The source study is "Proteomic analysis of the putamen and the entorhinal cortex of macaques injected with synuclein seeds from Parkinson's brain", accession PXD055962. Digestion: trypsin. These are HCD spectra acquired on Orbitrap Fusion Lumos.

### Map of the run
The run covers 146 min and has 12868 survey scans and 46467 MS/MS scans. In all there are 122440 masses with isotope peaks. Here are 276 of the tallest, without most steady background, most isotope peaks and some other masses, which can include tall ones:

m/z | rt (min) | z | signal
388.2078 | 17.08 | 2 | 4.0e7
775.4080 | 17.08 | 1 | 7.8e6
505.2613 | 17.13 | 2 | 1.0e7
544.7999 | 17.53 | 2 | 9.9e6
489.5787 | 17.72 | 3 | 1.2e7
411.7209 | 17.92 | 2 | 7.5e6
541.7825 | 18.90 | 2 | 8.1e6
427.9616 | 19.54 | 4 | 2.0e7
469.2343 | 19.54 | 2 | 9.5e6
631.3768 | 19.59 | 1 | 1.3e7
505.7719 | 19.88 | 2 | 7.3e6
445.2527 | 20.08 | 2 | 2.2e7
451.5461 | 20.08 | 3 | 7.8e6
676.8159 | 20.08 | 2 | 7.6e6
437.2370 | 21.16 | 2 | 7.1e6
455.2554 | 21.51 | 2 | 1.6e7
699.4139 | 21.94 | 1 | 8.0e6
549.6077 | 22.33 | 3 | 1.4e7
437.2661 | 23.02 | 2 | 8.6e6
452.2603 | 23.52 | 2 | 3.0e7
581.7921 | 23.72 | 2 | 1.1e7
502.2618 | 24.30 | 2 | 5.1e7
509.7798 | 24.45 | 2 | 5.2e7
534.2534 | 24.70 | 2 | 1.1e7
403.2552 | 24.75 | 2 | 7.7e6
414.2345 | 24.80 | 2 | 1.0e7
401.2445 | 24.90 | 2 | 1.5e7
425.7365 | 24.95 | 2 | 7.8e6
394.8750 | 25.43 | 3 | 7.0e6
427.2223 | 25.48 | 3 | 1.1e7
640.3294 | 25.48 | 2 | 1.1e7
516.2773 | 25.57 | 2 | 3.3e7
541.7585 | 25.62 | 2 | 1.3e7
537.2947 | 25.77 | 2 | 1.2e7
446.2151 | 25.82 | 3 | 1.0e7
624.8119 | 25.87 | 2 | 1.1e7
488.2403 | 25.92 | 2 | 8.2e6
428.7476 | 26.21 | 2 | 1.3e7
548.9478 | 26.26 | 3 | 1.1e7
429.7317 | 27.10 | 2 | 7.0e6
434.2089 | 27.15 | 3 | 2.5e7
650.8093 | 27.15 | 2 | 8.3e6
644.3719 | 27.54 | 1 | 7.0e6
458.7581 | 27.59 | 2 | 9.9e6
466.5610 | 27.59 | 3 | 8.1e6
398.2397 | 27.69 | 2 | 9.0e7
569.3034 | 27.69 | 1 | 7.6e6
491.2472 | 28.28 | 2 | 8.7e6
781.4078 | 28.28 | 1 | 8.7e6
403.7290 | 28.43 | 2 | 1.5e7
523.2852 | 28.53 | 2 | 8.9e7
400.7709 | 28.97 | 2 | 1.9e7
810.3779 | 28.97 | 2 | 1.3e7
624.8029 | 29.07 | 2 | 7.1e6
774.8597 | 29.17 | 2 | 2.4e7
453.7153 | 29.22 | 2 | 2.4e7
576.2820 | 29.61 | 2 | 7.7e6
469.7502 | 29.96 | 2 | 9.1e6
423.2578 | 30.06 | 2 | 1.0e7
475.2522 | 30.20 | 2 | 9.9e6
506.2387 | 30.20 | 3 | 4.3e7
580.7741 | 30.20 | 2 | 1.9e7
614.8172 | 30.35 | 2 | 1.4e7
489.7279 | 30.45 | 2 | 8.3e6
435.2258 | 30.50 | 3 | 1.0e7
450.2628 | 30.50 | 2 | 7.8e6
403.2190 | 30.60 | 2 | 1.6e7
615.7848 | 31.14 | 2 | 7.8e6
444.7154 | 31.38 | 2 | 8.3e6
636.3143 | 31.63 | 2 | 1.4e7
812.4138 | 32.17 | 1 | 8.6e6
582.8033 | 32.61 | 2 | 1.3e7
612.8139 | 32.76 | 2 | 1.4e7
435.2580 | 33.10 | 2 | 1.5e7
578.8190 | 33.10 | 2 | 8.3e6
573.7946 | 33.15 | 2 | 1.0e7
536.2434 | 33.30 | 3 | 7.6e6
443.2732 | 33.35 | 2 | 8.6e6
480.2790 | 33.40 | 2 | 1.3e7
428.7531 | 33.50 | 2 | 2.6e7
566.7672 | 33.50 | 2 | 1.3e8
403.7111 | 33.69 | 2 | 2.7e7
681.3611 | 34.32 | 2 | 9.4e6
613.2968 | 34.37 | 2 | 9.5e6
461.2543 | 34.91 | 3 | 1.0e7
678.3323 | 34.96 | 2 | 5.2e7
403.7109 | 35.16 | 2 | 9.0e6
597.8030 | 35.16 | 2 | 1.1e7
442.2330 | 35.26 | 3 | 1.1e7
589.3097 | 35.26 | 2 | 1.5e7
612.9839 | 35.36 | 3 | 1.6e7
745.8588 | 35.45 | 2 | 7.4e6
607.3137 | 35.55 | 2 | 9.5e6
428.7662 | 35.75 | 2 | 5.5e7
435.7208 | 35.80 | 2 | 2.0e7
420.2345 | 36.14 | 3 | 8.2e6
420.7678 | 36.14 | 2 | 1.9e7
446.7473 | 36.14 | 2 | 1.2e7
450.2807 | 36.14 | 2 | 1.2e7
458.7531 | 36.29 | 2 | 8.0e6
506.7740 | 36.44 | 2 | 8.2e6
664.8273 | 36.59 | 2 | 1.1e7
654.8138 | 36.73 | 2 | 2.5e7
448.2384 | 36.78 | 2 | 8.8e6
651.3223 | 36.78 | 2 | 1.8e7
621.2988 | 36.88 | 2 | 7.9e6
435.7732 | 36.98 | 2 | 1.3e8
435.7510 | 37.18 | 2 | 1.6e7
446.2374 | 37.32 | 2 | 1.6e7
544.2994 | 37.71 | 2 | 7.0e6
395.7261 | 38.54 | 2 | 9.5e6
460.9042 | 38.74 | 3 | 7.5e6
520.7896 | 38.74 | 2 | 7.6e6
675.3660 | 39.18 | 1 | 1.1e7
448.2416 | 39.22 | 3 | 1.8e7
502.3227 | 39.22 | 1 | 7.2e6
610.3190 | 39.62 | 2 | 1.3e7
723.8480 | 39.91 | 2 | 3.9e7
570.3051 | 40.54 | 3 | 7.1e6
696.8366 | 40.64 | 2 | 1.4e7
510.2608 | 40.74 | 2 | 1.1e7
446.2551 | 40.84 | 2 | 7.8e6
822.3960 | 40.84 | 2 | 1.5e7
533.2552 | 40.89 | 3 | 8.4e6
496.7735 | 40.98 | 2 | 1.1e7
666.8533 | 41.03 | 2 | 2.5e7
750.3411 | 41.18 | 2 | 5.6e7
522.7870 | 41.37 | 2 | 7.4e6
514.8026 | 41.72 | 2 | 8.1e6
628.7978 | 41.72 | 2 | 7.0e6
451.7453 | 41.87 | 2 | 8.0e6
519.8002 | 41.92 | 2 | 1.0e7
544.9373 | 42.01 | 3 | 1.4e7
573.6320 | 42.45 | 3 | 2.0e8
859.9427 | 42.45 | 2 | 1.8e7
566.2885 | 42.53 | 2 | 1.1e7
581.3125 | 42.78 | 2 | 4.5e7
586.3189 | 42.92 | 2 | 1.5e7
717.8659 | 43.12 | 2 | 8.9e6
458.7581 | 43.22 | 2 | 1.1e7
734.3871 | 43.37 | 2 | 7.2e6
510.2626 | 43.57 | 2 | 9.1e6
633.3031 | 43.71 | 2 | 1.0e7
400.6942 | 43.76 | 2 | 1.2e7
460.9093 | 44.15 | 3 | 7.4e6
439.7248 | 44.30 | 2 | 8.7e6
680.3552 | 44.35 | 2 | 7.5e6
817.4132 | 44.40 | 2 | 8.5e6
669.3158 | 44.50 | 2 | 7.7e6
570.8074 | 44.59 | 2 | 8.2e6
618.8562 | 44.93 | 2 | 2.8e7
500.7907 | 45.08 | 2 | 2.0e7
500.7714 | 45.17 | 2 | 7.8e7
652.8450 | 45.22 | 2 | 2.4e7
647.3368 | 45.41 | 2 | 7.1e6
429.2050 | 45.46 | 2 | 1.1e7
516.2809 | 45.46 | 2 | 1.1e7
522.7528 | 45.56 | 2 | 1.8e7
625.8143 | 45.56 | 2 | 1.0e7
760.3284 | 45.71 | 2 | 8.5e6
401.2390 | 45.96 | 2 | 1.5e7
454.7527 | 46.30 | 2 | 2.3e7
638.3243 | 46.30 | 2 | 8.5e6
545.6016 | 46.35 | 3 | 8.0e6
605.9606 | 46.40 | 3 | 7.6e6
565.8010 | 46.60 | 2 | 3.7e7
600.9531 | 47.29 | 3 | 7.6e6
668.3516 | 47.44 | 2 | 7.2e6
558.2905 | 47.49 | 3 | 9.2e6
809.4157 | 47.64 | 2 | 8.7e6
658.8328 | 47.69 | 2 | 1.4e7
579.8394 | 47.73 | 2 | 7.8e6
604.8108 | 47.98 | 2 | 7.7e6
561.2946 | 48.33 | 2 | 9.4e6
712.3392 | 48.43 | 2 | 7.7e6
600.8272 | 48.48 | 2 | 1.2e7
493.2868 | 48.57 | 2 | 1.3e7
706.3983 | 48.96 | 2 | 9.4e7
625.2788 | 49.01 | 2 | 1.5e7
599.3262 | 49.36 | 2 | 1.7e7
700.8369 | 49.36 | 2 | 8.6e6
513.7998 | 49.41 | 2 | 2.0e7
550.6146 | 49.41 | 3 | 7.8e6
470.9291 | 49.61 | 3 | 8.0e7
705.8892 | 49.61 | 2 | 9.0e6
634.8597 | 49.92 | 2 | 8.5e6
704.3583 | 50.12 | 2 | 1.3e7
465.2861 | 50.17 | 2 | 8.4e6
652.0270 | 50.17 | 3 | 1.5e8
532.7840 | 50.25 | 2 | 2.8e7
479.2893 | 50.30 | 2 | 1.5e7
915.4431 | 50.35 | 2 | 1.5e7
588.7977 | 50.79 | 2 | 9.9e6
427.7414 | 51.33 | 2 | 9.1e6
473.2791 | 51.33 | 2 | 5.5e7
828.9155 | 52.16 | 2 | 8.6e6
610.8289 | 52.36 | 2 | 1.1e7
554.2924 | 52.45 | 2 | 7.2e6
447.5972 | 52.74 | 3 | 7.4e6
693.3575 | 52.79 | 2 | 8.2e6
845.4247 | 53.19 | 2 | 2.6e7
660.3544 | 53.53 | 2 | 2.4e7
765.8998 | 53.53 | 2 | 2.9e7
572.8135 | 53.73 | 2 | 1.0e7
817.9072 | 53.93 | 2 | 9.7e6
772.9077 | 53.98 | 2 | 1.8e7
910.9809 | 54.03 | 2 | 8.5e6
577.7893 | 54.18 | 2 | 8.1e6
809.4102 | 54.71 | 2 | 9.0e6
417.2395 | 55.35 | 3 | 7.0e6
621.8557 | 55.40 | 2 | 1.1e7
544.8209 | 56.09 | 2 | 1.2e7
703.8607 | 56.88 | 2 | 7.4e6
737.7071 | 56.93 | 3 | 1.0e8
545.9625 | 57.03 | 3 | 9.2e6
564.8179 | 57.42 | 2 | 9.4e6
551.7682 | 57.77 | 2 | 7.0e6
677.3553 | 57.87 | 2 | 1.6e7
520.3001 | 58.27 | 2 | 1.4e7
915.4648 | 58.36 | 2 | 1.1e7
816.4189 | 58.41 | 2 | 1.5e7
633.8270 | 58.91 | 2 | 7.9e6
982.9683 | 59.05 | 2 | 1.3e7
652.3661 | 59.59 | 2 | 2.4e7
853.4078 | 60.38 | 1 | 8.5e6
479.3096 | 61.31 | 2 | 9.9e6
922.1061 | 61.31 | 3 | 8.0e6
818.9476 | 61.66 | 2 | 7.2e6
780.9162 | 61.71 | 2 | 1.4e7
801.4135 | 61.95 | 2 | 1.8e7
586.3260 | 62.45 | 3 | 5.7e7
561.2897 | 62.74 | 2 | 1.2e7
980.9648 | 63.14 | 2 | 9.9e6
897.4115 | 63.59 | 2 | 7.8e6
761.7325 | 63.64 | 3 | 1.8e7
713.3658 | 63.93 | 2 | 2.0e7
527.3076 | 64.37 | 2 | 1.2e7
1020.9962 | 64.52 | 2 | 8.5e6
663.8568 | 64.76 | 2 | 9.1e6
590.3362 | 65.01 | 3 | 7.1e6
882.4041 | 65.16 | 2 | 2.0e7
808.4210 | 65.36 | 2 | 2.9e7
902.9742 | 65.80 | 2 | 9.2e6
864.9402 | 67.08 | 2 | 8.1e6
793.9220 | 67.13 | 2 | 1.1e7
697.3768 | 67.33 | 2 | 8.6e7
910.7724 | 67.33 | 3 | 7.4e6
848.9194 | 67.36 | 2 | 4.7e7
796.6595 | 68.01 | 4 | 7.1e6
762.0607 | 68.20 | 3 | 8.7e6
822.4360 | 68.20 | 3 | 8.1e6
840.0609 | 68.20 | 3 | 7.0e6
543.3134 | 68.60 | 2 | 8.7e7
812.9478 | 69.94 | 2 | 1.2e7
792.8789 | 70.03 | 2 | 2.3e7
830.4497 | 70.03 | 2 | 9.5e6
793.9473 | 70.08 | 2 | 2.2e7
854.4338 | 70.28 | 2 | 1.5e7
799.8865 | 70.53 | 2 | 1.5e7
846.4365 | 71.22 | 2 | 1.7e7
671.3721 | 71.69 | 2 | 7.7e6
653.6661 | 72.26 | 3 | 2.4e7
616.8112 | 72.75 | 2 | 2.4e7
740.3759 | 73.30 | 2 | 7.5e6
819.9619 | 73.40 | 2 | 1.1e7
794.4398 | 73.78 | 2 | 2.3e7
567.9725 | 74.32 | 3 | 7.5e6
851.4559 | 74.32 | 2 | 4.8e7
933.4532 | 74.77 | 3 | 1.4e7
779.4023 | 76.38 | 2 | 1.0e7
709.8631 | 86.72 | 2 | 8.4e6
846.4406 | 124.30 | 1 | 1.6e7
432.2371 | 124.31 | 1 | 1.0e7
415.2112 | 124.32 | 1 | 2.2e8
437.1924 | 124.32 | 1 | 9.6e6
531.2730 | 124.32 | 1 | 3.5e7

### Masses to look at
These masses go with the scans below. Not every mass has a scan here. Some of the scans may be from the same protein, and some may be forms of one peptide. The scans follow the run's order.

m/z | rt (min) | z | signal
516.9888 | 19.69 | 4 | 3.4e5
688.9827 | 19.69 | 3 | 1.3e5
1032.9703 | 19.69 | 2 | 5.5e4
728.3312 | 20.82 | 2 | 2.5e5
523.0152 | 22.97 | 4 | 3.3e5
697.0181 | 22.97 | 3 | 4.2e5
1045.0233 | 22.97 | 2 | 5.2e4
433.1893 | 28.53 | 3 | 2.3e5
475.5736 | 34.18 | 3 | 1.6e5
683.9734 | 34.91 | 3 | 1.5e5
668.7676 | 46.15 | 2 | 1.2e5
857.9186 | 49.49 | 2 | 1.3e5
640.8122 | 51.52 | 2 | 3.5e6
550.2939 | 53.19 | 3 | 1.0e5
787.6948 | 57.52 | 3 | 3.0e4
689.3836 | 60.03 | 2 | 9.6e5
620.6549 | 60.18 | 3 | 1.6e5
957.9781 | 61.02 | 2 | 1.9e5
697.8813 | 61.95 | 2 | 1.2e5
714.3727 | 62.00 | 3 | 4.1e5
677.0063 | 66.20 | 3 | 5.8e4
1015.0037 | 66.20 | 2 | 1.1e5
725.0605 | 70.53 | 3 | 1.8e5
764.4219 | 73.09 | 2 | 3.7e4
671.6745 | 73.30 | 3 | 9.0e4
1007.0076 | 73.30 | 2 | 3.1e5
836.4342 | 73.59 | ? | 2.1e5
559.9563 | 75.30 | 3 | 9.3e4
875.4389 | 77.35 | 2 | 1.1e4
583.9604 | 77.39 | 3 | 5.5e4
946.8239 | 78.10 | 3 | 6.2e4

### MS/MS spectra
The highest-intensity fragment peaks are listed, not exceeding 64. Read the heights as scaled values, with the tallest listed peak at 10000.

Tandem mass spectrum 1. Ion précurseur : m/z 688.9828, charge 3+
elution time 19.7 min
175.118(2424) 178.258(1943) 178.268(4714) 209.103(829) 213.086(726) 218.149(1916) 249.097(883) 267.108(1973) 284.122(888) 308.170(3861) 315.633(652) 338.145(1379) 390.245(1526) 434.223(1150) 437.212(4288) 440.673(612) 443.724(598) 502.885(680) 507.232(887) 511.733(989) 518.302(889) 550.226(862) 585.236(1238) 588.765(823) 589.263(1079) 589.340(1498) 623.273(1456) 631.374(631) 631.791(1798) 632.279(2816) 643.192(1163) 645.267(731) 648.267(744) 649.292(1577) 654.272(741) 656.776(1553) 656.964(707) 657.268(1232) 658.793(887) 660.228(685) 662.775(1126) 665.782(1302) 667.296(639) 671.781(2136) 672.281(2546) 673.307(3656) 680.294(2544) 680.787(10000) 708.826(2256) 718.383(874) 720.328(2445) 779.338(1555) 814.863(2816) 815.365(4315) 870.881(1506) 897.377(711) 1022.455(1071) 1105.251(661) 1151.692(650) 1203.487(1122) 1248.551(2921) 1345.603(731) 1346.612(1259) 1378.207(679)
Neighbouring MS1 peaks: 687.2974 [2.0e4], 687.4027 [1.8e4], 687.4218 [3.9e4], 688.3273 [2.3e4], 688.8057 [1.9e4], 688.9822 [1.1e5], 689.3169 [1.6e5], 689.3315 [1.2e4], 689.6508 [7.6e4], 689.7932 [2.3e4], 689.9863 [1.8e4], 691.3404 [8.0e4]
Peptide: VAHEPDAPPEDKESESEAK (firm)
Interpreted peaks:
209.103	y4-NH3^2
218.149	y2
284.122	int. PDA
308.170	b3
338.145	int. AHE
434.223	y4
437.212	b4
511.733	y9^2
632.279	y17^3
649.292	b6
673.307	y12^2
708.826	y13^2
720.328	b7
779.338	y7
814.863	y15^2
815.365	y15^2+i
1022.455	y9
1248.551	y11
1345.603	y12

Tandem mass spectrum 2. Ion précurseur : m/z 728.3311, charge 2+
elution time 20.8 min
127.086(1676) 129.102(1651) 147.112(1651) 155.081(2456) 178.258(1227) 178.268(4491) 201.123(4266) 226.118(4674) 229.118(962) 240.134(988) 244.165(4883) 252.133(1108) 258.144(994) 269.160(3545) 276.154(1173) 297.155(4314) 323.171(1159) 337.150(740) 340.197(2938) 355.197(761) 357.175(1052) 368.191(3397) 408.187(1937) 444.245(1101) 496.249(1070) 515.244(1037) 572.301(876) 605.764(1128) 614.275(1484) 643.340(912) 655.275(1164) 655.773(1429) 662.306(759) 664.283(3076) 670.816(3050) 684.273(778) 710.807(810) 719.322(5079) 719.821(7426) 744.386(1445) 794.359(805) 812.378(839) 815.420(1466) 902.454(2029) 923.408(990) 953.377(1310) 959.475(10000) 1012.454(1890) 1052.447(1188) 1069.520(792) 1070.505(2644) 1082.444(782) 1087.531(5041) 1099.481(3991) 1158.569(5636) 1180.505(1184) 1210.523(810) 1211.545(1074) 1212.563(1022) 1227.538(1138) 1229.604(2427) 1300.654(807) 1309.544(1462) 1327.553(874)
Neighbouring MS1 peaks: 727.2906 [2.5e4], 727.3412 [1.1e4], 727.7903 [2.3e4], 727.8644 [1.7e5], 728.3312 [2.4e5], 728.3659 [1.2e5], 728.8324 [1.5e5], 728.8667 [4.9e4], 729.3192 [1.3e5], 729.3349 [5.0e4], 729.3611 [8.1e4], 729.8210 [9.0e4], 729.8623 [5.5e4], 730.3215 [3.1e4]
Peptide: no confident match

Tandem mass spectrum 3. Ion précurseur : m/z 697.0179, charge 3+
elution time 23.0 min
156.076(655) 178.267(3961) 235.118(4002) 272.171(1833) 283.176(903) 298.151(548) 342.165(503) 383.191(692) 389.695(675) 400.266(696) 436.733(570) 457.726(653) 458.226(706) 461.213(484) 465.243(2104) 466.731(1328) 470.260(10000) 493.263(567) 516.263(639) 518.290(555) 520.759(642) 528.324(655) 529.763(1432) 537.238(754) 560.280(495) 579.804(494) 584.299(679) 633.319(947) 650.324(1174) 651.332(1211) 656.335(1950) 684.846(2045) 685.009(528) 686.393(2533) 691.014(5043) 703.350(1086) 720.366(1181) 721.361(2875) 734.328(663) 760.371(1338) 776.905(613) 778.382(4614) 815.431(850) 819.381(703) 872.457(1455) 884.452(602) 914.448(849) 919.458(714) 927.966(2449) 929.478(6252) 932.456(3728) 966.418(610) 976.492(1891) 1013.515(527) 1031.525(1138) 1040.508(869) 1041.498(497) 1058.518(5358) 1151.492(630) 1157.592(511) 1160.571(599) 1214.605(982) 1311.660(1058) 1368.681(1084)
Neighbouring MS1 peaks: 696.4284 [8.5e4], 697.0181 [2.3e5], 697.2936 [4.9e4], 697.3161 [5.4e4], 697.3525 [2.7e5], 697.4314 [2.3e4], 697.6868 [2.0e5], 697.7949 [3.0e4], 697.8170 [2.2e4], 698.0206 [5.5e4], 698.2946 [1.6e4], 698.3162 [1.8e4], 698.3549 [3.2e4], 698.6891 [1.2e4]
Peptide: HPSSQLAGPGVEGGEGTQKPR (firm)
Interpreted peaks:
235.118	b2
272.171	y2
383.191	int. PGVE
389.695	b8^2
400.266	y3
436.733	y8^2
457.726	b10-H2O^2
458.226	b10-H2O^2+i
465.243	y9^2
466.731	b10^2
516.263	b11^2
520.759	y10-H2O^2
528.324	y4
529.763	y10^2
537.238	b5
584.299	int. PSSQLA
650.324	b6
651.332	y20^3
656.335	y13^2
684.846	y14^2
686.393	y6
691.014	parent-H2O^3
703.350	b7-H2O
720.366	y15^2
721.361	b7
760.371	b8-H2O
776.905	y16^2
778.382	b8
815.431	y7
872.457	y8
884.452	y18^2
914.448	b10-H2O
919.458	y19-NH3^2
927.966	y19^2
929.478	y9
932.456	b10
976.492	y20^2
1013.515	b11-H2O
1031.525	b11
1040.508	y10-H2O
1041.498	y10-NH3
1058.518	y10
1157.592	y11
1160.571	b12
1214.605	y12
1311.660	y13
1368.681	y14
Likely interfering peptide: LEGQM[Oxidation]GEDGNSIK/2 at m/z 697.32, with y5 518.290, y6 633.319, y8 819.381, y9 966.418, y11 1151.492

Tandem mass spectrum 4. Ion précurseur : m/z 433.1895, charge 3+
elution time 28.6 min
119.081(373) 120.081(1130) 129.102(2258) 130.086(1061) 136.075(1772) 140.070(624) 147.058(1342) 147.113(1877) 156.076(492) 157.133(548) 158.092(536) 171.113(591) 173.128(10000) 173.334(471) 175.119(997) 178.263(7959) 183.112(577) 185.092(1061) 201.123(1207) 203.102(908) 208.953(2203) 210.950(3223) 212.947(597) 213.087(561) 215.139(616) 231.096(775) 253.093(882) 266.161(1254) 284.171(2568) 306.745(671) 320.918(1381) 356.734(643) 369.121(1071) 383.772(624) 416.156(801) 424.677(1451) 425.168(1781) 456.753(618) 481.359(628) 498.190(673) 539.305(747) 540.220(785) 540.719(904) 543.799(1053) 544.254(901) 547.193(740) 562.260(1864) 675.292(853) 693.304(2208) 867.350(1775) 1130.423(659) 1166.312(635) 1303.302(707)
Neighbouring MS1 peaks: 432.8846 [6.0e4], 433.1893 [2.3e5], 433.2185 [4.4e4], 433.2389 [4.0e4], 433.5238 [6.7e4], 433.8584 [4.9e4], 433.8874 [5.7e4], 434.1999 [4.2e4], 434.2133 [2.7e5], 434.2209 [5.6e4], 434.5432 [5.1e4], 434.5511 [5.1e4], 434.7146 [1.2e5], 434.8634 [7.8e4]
Peptide: unknown

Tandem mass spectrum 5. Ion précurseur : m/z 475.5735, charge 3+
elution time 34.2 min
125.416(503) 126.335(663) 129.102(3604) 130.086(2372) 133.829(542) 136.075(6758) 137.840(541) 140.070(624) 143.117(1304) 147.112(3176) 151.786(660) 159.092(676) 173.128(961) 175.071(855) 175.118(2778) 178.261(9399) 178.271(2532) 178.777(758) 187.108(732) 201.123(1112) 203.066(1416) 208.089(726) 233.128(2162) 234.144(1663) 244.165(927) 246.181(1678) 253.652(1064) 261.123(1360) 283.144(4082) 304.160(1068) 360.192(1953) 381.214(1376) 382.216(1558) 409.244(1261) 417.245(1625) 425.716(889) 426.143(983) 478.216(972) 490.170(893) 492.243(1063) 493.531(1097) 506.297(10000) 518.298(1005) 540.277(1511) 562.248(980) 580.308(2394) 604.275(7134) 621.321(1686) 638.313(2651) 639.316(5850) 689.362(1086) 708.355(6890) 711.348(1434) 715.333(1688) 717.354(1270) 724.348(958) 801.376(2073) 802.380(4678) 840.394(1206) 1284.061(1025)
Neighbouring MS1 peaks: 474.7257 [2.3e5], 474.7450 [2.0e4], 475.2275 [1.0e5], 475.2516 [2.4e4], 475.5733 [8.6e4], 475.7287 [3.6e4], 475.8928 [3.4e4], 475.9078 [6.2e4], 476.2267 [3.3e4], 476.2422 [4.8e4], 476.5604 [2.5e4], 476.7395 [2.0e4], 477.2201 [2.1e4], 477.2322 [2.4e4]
Peptide: KM[Oxidation]DVGGLSDPYVK (firm)
Interpreted peaks:
129.102	y1-H2O
130.086	y1-NH3
136.075	immonium Y
147.112	y1
246.181	y2
253.652	y4^2
360.192	int. PYV
409.244	y3
506.297	y4
540.277	b6-CH4SO
604.275	b6
621.321	y5
689.362	a7
708.355	y6
717.354	b7

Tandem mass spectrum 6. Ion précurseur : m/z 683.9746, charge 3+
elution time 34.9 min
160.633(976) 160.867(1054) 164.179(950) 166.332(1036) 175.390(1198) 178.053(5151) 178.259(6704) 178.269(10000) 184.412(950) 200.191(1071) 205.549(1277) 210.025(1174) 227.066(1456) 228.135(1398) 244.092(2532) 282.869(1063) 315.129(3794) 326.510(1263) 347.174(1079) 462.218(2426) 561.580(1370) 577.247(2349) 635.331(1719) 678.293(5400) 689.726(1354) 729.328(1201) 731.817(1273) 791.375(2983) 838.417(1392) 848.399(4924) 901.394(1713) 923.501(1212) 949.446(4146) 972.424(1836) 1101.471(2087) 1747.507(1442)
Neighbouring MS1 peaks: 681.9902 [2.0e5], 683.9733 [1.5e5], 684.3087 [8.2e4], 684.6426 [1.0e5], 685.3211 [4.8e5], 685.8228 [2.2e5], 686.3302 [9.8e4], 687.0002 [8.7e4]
Peptide: DQALKDDDAETGLTDGEEK (firm)
Interpreted peaks:
227.066	b2-NH3
244.092	b2
315.129	b3
462.218	y4
577.247	y5
678.293	y6
791.375	y7
848.399	y8
901.394	b8
949.446	y9
972.424	b9
1101.471	b10

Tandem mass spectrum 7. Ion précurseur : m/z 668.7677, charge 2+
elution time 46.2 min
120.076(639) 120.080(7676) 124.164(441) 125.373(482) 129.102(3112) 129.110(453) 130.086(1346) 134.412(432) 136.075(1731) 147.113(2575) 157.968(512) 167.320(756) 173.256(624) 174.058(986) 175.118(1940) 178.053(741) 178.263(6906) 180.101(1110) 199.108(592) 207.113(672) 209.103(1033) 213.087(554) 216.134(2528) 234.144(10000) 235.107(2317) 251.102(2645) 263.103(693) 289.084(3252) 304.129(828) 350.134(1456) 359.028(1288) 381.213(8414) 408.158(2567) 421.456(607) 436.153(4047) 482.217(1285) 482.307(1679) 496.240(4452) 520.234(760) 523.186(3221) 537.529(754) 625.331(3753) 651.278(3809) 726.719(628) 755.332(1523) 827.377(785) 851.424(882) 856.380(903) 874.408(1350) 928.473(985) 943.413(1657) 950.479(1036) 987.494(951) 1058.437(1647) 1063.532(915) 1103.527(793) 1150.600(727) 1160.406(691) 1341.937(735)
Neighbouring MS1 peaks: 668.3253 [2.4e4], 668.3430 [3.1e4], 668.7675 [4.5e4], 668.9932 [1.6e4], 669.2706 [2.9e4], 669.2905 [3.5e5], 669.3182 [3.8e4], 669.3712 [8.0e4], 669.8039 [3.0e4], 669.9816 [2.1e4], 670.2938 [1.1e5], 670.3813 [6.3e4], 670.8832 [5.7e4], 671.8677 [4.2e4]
Peptide: DYDSTC[Carbamidomethyl]VFC[Propionamide]R (fair)
Interpreted peaks:
120.080	immonium F
136.075	immonium Y
175.118	y1
251.102	a2
496.240	y3
755.332	y5
856.380	y6
943.413	y7
1058.437	y8

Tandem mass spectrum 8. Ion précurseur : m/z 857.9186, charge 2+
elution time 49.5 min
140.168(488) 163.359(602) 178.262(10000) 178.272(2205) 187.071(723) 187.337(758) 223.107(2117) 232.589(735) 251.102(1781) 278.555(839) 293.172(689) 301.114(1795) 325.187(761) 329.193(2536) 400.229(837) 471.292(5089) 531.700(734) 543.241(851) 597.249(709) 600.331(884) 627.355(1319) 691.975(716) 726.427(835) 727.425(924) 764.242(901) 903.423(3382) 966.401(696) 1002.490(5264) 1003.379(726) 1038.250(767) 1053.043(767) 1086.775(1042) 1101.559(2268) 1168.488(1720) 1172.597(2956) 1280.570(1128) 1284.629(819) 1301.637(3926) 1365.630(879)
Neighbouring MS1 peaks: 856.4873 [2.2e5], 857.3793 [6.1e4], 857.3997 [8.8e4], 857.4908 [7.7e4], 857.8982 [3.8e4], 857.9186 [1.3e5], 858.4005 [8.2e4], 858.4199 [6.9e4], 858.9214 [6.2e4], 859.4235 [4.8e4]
Peptide: GENLEAVVC[Carbamidomethyl]E[Methyl]EPQVK (fair); alternatively GENLEAVVC[Carbamidomethyl]EE[Methyl]PQVK (speculative)
Interpreted peaks (top candidate):
187.071	b2
301.114	b3
325.187	int. PQV
471.292	y4
543.241	b5
597.249	b6-NH3
600.331	y5
903.423	y7
1002.490	y8
1101.559	y9
1172.597	y10
1301.637	y11

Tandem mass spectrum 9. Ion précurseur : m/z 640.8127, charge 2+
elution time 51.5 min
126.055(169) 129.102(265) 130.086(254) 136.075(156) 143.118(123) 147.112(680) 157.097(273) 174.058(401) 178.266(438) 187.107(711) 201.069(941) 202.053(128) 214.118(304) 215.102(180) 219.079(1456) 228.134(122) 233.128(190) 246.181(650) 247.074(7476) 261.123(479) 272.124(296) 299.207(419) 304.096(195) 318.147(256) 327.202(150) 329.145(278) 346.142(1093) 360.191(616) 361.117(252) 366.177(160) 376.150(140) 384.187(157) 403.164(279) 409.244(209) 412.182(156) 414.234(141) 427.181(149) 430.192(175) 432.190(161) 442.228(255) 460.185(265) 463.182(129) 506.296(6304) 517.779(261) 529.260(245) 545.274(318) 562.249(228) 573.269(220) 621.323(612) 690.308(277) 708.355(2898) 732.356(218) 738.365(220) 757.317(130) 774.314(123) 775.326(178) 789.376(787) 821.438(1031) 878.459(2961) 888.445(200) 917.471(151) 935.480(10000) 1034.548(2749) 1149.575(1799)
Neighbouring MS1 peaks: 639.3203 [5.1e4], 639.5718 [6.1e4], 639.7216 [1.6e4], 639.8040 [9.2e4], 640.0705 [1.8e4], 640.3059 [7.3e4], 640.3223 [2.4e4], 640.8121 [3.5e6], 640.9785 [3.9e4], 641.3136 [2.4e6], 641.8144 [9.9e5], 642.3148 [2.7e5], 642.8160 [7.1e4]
Relative to scan 5, the neutral mass is about 144.09 Da lighter. Shared peaks include scan 5's y1, y2, y3, y4, y5 and y6. Moved by the same mass: scan 5's b6 to 460.185 (b5 here), b7 to 573.269 (b6 here).
Peptide: MDVGGLSDPYVK (firm)
Interpreted peaks:
129.102	y1-H2O
130.086	y1-NH3
136.075	immonium Y
147.112	y1
157.097	int. VG
187.107	int. DV-CO
214.118	int. VGG
215.102	int. DV
219.079	a2
228.134	int. GGL
233.128	int. PY-CO
246.181	y2
247.074	b2
261.123	int. PY
272.124	int. DVG
318.147	a3
327.202	int. VGGL
329.145	int. DVGG
346.142	b3
360.191	int. PYV
376.150	int. DPY
403.164	b4
409.244	y3
432.190	a5
460.185	b5
463.182	int. SDPY
506.296	y4
517.779	y10^2
545.274	a6
573.269	b6
621.323	y5
708.355	y6
757.317	b8-H2O
775.326	b8
821.438	y7
878.459	y8
917.471	y9-H2O
935.480	y9
1034.548	y10
1149.575	y11

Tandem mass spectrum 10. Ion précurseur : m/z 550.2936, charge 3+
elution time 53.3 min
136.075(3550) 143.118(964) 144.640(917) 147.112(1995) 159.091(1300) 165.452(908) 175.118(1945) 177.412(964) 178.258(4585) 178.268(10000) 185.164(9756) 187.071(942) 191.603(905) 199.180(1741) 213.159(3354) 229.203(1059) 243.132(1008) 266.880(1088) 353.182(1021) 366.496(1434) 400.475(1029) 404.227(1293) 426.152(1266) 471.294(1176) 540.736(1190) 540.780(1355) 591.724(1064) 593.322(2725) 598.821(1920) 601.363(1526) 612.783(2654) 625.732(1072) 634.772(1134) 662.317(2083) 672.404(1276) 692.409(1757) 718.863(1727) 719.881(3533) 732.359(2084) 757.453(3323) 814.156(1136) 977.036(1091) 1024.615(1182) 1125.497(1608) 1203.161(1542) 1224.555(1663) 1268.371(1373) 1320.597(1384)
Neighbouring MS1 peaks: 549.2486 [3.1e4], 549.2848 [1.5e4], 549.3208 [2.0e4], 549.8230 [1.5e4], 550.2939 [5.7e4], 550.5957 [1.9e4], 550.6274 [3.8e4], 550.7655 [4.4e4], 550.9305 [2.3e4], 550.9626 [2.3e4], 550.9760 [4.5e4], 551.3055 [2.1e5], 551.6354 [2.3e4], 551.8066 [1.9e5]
Peptide: VLLVVDEPH[Carbamidomethyl]ADWAK (speculative)
Interpreted peaks:
147.112	y1
159.091	immonium W
185.164	a2
213.159	b2
404.227	y3
612.783	y10^2
662.317	y11^2
718.863	y12^2
1125.497	y9
1224.555	y10

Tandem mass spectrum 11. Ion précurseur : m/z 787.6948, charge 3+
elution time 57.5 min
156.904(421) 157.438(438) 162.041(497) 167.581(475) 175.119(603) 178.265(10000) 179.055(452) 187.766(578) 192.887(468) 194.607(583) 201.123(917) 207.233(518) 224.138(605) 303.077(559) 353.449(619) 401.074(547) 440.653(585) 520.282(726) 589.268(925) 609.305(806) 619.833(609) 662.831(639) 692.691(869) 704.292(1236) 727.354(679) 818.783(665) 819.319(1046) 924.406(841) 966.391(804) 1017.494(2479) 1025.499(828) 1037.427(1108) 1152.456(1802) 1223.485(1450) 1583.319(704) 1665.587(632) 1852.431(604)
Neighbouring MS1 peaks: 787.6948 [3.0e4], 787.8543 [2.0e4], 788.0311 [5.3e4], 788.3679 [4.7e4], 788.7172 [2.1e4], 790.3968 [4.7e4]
Peptide: APAKPPGSGFDLADAFDDQDNGR (good)
Interpreted peaks:
175.119	y1
224.138	b5-H2O^2
589.268	y5
662.831	b14^2
704.292	y6
819.319	y7
966.391	y8
1025.499	b11
1037.427	y9
1152.456	y10
1223.485	y11

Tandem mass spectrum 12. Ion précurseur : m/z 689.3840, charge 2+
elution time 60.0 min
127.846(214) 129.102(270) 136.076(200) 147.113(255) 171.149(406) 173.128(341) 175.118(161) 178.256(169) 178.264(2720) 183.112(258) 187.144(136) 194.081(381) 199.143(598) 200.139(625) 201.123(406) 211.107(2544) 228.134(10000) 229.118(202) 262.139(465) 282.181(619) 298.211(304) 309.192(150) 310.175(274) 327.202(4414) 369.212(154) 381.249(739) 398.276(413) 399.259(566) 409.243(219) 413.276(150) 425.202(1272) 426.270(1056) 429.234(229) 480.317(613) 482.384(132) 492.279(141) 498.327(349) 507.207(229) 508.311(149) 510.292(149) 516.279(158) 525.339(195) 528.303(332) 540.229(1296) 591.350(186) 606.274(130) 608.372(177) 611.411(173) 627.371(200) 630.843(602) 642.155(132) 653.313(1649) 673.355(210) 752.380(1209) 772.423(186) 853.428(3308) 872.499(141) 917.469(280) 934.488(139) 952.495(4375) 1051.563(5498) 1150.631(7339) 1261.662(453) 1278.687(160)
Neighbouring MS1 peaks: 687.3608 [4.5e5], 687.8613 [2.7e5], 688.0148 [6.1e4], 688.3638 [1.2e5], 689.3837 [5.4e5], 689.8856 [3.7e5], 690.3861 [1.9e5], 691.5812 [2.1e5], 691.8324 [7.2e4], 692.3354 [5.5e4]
Peptide: VQVVVTVLDYDK (firm)
Interpreted peaks:
129.102	y1-H2O
136.076	immonium Y
147.113	y1
171.149	int. VV-CO
173.128	int. VT-CO
183.112	int. VT-H2O
199.143	int. VV
200.139	a2
201.123	int. VT
211.107	b2-NH3
228.134	b2
229.118	int. LD
262.139	y2
298.211	int. VVV
309.192	b3-H2O
310.175	b3-NH3
327.202	b3
398.276	a4
399.259	int. VVVT
409.243	b4-NH3
413.276	int. VTVL
425.202	y3
426.270	b4
429.234	int. TVLD
507.207	int. LDYD
508.311	b5-NH3
525.339	b5
540.229	y4
608.372	b6-H2O
630.843	y11-H2O^2
653.313	y5
752.380	y6
853.428	y7
934.488	y8-H2O
952.495	y8
1051.563	y9
1150.631	y10
1261.662	y11-NH3
1278.687	y11

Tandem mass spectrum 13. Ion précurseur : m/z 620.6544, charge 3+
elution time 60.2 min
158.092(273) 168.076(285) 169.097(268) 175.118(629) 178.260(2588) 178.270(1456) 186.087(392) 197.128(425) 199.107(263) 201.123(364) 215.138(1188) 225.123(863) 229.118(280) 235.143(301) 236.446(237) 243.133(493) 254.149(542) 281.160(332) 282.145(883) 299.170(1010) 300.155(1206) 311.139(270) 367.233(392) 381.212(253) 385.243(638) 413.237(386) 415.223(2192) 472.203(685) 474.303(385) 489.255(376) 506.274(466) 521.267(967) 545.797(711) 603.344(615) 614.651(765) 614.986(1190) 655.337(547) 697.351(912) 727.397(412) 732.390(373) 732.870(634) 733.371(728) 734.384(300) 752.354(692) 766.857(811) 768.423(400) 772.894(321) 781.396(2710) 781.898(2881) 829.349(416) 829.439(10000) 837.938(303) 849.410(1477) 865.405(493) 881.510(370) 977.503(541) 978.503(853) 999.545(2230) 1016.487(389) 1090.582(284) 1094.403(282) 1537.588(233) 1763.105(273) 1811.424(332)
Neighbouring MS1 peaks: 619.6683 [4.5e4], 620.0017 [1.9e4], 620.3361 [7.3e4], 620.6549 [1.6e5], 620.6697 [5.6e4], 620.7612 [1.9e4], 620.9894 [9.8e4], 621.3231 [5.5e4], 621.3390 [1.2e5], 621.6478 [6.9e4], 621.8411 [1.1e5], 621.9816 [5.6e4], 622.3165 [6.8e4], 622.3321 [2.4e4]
Peptide: QGLPATSDIKDIDSLMR (firm)
Interpreted peaks:
158.092	a2
168.076	b2-H2O
169.097	int. PA
175.118	y1
186.087	b2
201.123	int. SL
229.118	int. DI
281.160	b3-H2O
282.145	b3-NH3
299.170	b3
472.203	int. PATSD
489.255	y8^2
506.274	y4
521.267	y14^3
545.797	y9^2
614.651	parent-H2O^3
614.986	parent-H2O^3+i
655.337	b7
697.351	y12^2
732.870	y13^2
733.371	y13^2+i
734.384	y6
752.354	b8-H2O
781.396	y14^2
781.898	y14^2+i
837.938	y15^2
849.410	y7
977.503	y8
1090.582	y9
Likely interfering peptide: ELGLPEELVSR/2 at m/z 621.34, with b2 243.133, b3 300.155, b4 413.237, y4 474.303, y5 603.344, y6 732.390, y7 829.439, y9 999.545

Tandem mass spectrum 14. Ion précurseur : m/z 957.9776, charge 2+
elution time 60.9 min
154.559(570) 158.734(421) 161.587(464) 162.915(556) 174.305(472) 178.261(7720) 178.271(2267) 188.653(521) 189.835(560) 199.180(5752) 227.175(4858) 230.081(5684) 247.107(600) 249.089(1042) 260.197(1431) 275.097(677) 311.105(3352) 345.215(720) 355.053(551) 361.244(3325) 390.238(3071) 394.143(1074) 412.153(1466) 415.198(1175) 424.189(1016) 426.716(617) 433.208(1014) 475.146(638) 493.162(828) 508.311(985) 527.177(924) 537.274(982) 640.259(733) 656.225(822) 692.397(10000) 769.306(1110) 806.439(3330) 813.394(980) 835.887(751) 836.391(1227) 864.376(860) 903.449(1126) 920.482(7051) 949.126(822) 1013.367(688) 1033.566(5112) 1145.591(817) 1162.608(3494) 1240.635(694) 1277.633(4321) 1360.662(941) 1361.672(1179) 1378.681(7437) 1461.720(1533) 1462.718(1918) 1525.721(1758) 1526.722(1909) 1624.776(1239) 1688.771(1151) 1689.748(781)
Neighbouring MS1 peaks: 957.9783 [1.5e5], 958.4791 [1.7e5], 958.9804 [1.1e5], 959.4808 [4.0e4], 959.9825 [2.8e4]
Peptide: ILYM[Oxidation]TDEINNPSFTIK (firm)
Interpreted peaks:
199.180	a2
227.175	b2
249.089	int. M[Oxidation]T
260.197	y2
311.105	int. YM[Oxidation]
361.244	y3
390.238	b3
394.143	int. YM[Oxidation]T-H2O
412.153	int. YM[Oxidation]T
424.189	int. LYM[Oxidation]
433.208	int. PSFT
493.162	int. M[Oxidation]TDE
508.311	y4
527.177	int. YM[Oxidation]TD
537.274	b4
692.397	y6
806.439	y7
835.887	y14-H2O^2
836.391	y14-H2O^2+i
864.376	b7-H2O
903.449	y8-NH3
920.482	y8
1033.566	y9
1145.591	y10-NH3
1162.608	y10
1277.633	y11
1360.662	y12-H2O
1361.672	y12-H2O+i
1378.681	y12
1461.720	y13-CH4SO
1462.718	y13-CH4SO+i
1525.721	y13
1526.722	y13+i
1624.776	y14-CH4SO
1688.771	y14

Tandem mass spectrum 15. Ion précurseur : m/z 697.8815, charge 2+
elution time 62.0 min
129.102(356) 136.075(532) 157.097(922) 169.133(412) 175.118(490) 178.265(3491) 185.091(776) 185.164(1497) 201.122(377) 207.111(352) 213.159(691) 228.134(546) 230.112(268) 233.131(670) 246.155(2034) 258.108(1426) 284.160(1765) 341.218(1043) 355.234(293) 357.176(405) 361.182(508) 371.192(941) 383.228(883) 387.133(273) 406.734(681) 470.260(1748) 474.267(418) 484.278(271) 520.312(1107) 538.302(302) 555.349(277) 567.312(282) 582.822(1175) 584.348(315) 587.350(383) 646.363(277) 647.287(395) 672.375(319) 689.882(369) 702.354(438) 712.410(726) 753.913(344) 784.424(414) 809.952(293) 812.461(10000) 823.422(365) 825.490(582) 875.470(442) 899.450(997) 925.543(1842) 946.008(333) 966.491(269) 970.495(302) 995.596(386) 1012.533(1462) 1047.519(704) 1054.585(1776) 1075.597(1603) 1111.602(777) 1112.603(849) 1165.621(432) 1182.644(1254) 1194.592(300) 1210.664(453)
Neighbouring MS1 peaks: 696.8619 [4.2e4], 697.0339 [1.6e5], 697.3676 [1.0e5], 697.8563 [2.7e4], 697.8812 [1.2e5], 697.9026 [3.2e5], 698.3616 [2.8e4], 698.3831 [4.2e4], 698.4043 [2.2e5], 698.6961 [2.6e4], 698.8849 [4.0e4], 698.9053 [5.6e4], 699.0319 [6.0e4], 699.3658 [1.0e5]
Peptide: SPVVIDYTPYLK (firm)
Interpreted peaks:
129.102	y1-H2O
136.075	immonium Y
157.097	a2
185.091	b2
284.160	b3
355.234	a4
383.228	b4
520.312	y4
784.424	y6
899.450	y7
1012.533	y8
1111.602	y9
1112.603	y9+i
1210.664	y10
Likely interfering peptide: IVQELPQLLDAR/2 at m/z 697.90, with y1 175.118, b2 213.159, y2 246.155, b3 341.218, y3 361.182, b4 470.260, y4 474.267, y5 587.350, y7 812.461, y8 925.543, y9 1054.585, y10 1182.644

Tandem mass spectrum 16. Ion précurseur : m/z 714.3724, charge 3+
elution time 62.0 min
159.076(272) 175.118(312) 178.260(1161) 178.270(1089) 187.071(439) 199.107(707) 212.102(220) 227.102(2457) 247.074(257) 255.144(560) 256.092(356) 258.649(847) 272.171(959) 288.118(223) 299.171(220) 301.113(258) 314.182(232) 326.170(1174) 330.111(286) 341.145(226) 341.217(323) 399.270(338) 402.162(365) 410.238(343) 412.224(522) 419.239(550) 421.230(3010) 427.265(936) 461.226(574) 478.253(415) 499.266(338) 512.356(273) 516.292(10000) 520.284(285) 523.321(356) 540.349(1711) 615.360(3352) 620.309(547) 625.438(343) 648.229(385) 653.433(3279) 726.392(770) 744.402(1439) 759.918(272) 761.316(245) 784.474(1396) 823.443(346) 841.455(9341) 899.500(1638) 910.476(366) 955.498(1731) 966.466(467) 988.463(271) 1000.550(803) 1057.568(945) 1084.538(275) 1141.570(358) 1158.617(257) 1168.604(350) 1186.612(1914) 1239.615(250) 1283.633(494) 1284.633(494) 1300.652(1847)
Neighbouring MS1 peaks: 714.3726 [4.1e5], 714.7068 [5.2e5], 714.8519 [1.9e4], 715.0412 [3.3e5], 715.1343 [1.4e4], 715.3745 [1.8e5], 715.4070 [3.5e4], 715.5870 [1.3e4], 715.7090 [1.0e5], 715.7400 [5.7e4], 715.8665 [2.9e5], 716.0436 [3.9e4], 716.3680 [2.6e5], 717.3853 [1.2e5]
Peptide: KANILIMDTGENPEVPFPR (firm)
Interpreted peaks:
159.076	int. TG
175.118	y1
187.071	int. GE
199.107	int. PE-CO
212.102	int. NP
227.102	int. PE
247.074	int. MD
255.144	y2-NH3
258.649	y4^2
272.171	y2
288.118	int. TGE
299.171	int. ANI
301.113	int. GEN
314.182	b3
326.170	int. PEV
341.145	int. ENP
341.217	int. NIL
399.270	a4
402.162	int. TGEN
410.238	b4-NH3
412.224	y7-H2O^2
419.239	y3
421.230	y7^2
427.265	b4
478.253	y8^2
499.266	y4-NH3
512.356	a5
516.292	y4
520.284	b10-H2O^2
523.321	b5-NH3
540.349	b5
615.360	y5
625.438	a6
653.433	b6
726.392	y6-H2O
744.402	y6
784.474	b7
823.443	y7-H2O
841.455	y7
899.500	b8
955.498	y8
1000.550	b9
1057.568	b10
1084.538	y9
1141.570	y10
1158.617	a11
1168.604	b11-H2O
1186.612	b11
1283.633	b12-NH3
1284.633	b12-NH3+i
1300.652	b12

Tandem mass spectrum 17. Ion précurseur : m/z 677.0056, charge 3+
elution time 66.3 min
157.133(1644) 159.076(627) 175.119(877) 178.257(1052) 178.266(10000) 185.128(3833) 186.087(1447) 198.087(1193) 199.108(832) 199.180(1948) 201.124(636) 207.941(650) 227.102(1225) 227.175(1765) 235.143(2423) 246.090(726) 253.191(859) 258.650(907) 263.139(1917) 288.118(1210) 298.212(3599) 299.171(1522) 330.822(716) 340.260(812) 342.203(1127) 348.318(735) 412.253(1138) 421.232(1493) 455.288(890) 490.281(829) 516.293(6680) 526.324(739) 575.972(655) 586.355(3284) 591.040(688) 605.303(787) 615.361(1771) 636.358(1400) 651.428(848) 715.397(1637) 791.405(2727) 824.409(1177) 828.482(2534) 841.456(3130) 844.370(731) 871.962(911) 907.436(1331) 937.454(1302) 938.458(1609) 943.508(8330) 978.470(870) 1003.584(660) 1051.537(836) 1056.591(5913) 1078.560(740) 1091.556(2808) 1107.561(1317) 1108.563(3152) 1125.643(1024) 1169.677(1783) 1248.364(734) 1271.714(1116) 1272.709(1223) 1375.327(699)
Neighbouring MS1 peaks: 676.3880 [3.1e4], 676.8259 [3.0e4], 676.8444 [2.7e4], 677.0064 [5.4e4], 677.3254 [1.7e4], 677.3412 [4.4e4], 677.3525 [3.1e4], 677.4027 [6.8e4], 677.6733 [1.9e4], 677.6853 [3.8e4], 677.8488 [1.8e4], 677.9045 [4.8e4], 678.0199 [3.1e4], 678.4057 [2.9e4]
Compared with scan 16, the neutral mass is about 112.10 Da lighter. The peaks in common include that scan's y1, y4, y4^2, y5, y7 and y7^2.
Peptide: ANILIM[Oxidation]DTGENPEVPFPR (good)
Interpreted peaks:
175.119	y1
186.087	b2
258.650	y4^2
299.171	b3
412.253	b4
421.232	y7^2
516.293	y4
615.361	y5
841.456	y7

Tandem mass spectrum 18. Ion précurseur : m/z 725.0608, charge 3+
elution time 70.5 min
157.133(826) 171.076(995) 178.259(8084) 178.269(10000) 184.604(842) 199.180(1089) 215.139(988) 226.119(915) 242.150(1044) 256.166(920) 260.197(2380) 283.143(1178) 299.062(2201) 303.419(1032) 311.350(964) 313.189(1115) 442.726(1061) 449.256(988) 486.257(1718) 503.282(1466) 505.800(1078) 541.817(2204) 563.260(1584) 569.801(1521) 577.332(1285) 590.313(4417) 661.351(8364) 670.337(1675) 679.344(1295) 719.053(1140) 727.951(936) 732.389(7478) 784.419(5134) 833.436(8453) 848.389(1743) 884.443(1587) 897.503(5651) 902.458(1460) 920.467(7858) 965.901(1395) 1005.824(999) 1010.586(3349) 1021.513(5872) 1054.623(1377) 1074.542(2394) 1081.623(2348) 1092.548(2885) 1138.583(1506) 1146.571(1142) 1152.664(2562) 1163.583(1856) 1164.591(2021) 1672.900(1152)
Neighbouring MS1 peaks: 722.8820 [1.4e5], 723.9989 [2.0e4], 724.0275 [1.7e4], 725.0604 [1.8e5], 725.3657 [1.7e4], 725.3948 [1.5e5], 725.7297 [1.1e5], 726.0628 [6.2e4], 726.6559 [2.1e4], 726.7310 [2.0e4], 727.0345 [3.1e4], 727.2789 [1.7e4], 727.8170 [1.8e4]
Peptide: VKDELQALLAATSTAASQDIK (firm)
Interpreted peaks:
242.150	int. LQ
256.166	int. LAA
260.197	y2
313.189	int. LQA
449.256	b8^2
486.257	y4-NH3
503.282	y4
505.800	b9^2
590.313	y5
661.351	y6
719.053	parent-H2O^3
732.389	y7
784.419	b7
833.436	y8
897.503	b8
902.458	y9-H2O
920.467	y9
1010.586	b9
1021.513	y10
1074.542	y11-H2O
1081.623	b10
1092.548	y11
1146.571	y12-NH3
1152.664	b11
1163.583	y12
1164.591	y12+i

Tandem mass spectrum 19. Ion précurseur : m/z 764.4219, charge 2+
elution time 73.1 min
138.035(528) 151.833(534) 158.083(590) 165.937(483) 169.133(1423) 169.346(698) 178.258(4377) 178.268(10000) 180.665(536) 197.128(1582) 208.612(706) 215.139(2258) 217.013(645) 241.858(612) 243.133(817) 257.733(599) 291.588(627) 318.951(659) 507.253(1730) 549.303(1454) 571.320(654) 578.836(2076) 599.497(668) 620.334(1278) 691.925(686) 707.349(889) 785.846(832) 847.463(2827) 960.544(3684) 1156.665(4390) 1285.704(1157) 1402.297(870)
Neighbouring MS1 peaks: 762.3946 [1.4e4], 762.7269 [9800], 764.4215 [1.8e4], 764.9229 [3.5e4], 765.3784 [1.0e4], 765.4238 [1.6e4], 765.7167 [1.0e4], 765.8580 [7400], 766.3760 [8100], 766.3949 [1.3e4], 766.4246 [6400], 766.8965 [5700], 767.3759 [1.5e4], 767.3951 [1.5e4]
Peptide: EIEPVLNLLTSGSR (good)
Interpreted peaks:
215.139	a2
243.133	b2
507.253	y5
578.836	y11^2
620.334	y6
847.463	y8
960.544	y9
1156.665	y11
1285.704	y12

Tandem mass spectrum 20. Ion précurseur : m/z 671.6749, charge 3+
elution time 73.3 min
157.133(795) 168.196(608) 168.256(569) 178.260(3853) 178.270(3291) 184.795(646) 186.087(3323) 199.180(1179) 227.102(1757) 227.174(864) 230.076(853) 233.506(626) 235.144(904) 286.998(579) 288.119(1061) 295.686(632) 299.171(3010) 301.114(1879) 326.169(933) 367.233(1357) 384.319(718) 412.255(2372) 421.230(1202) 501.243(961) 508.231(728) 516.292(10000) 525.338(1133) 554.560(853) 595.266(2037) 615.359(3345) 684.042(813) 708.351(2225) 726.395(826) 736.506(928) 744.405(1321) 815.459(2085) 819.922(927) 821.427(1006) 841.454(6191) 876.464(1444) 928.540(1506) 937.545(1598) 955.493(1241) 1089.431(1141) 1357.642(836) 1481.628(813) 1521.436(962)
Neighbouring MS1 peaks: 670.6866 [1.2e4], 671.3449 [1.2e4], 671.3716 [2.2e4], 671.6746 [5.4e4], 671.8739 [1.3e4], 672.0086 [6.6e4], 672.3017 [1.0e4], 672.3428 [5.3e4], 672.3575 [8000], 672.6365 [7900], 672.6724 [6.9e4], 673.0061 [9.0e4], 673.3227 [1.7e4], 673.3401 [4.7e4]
Compared with scan 17, this peptide measures about 15.99 Da lighter. The peaks in common include scan 17's b2, b3, b4, y4, y5, y7 and y7^2.
Peptide: ANILIMDTGENPEVPFPR (firm)
Interpreted peaks:
186.087	b2
199.180	int. IL-CO
227.102	int. PE
227.174	int. IL
288.119	int. TGE
299.171	b3
301.114	int. GEN
326.169	int. PEV
412.255	b4
421.230	y7^2
516.292	y4
525.338	b5
615.359	y5
726.395	y6-H2O
744.405	y6
841.454	y7
955.493	y8
1357.642	y12

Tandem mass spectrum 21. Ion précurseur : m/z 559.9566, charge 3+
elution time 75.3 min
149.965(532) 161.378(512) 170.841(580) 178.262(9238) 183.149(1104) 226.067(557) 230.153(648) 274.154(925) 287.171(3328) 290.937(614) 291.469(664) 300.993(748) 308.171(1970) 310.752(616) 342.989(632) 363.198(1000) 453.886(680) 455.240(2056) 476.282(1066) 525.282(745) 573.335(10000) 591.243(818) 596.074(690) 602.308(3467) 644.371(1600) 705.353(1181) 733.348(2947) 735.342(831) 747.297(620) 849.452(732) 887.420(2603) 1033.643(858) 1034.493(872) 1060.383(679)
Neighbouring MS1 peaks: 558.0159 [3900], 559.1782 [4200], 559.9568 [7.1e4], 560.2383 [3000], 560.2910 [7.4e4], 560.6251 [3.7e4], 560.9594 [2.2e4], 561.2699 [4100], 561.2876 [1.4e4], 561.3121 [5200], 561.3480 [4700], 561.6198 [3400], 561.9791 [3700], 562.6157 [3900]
Peptide: unassigned

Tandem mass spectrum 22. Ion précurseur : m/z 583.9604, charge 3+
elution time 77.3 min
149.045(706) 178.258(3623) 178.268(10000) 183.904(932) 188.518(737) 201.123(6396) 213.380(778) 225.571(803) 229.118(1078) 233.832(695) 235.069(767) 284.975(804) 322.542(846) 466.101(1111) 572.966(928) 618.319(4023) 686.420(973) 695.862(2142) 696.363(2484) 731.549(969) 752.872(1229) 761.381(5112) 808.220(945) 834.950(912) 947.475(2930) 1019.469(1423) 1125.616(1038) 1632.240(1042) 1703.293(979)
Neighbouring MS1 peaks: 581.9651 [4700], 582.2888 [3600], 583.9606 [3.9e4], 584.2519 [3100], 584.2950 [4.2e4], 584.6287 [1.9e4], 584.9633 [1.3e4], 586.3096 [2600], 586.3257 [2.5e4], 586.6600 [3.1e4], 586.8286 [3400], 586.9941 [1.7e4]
Peptide: DLMSDLKSEISGDLAR (good)
Interpreted peaks:
201.123	a2
229.118	b2
618.319	y6
695.862	y13^2
696.363	y13^2+i
761.381	y14^2
947.475	y9
1019.469	b9

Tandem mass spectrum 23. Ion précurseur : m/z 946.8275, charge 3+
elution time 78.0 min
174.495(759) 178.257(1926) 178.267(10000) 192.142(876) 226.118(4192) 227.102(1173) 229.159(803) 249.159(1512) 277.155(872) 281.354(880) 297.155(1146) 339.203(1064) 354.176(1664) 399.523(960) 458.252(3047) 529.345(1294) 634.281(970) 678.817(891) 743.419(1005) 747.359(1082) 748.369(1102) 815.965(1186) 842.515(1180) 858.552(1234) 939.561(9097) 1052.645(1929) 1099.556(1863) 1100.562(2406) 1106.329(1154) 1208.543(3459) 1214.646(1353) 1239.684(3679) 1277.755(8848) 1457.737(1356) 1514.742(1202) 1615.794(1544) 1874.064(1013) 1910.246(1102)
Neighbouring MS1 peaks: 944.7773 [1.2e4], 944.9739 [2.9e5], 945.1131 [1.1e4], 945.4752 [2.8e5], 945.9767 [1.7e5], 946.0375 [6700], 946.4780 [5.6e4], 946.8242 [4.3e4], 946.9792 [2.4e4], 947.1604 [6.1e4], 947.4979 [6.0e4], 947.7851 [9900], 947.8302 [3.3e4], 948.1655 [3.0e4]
Peptide: EPEPAQLN[Deamidated]GAAEPGAGAPQLPEALLLQR (good)
Interpreted peaks:
226.118	int. PGA
227.102	b2
297.155	int. PAQ
339.203	int. PQL
354.176	int. GAPQ
529.345	y4
634.281	b6-H2O
747.359	b7-H2O
815.965	y16^2
842.515	y7
939.561	y8
1052.645	y9
1208.543	b12
1277.755	y11

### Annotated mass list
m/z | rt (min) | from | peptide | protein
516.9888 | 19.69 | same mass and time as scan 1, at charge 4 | VAHEPDAPPEDKESESEAK | CDS2
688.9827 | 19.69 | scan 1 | VAHEPDAPPEDKESESEAK | CDS2
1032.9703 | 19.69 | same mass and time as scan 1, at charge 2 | VAHEPDAPPEDKESESEAK | CDS2
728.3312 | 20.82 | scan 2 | unlabelled | -
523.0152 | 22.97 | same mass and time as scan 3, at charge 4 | HPSSQLAGPGVEGGEGTQKPR | PRRT2
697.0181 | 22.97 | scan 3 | HPSSQLAGPGVEGGEGTQKPR | PRRT2
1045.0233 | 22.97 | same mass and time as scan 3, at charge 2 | HPSSQLAGPGVEGGEGTQKPR | PRRT2
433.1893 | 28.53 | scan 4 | unlabelled | -
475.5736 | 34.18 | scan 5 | KM[Oxidation]DVGGLSDPYVK | SYT1
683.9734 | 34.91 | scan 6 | DQALKDDDAETGLTDGEEK | SYT1
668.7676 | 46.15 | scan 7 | DYDSTC[Carbamidomethyl]VFC[Propionamide]R (uncertain) | HINT3, if the peptide is right
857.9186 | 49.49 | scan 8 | GENLEAVVC[Carbamidomethyl]E[Methyl]EPQVK (site uncertain) | CD99L2
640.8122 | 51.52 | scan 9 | MDVGGLSDPYVK | SYT1
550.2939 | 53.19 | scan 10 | VLLVVDEPH[Carbamidomethyl]ADWAK (only a guess) | SYN2, if the peptide is right
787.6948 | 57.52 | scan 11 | APAKPPGSGFDLADAFDDQDNGR | CD99L2
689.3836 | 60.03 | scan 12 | VQVVVTVLDYDK | SYT1
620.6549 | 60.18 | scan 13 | QGLPATSDIKDIDSLMR | ATP8A1
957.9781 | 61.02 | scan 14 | ILYM[Oxidation]TDEINNPSFTIK | MT-CO2
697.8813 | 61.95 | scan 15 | SPVVIDYTPYLK | RUNDC3A
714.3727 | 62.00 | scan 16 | KANILIMDTGENPEVPFPR | ATP6V0A1
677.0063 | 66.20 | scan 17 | ANILIM[Oxidation]DTGENPEVPFPR | ATP6V0A1
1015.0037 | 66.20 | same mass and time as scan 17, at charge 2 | ANILIM[Oxidation]DTGENPEVPFPR | ATP6V0A1
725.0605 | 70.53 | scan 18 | VKDELQALLAATSTAASQDIK | CDK5RAP1
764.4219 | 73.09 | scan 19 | EIEPVLNLLTSGSR | NOS1
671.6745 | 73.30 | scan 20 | ANILIMDTGENPEVPFPR | ATP6V0A1
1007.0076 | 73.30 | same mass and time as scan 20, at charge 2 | ANILIMDTGENPEVPFPR | ATP6V0A1
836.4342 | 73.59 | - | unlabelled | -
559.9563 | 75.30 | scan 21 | unlabelled | -
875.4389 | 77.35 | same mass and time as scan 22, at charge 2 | DLMSDLKSEISGDLAR | ANXA6
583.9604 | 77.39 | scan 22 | DLMSDLKSEISGDLAR | ANXA6
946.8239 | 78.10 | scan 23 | EPEPAQLN[Deamidated]GAAEPGAGAPQLPEALLLQR | CDK5RAP1

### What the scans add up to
- Scans 5, 6, 9 and 12: 4 peptides of Synaptotagmin (SYT1, A0A096MSC6, Papio anubis). These scans cover residues 199-217, 385-397 and 439-450 of its 505 residues.
- Scans 8 and 11: 2 peptides of CD99 antigen-like protein 2 (CD99L2, A0A8I5MV18, Papio anubis). These scans cover residues 62-84 and 228-242 of its 261 residues.
- Scans 16, 17 and 20: 2 peptides of V-type proton ATPase subunit a (ATP6V0A1, A0A096P5T1, Papio anubis). These scans cover residues 74-92 of its 837 residues.
- Scans 18 and 23: 2 peptides of Alpha-1-syntrophin (CDK5RAP1, A0A8I5N6C2, Papio anubis). These scans cover residues 58-85 and 275-295 of its 508 residues.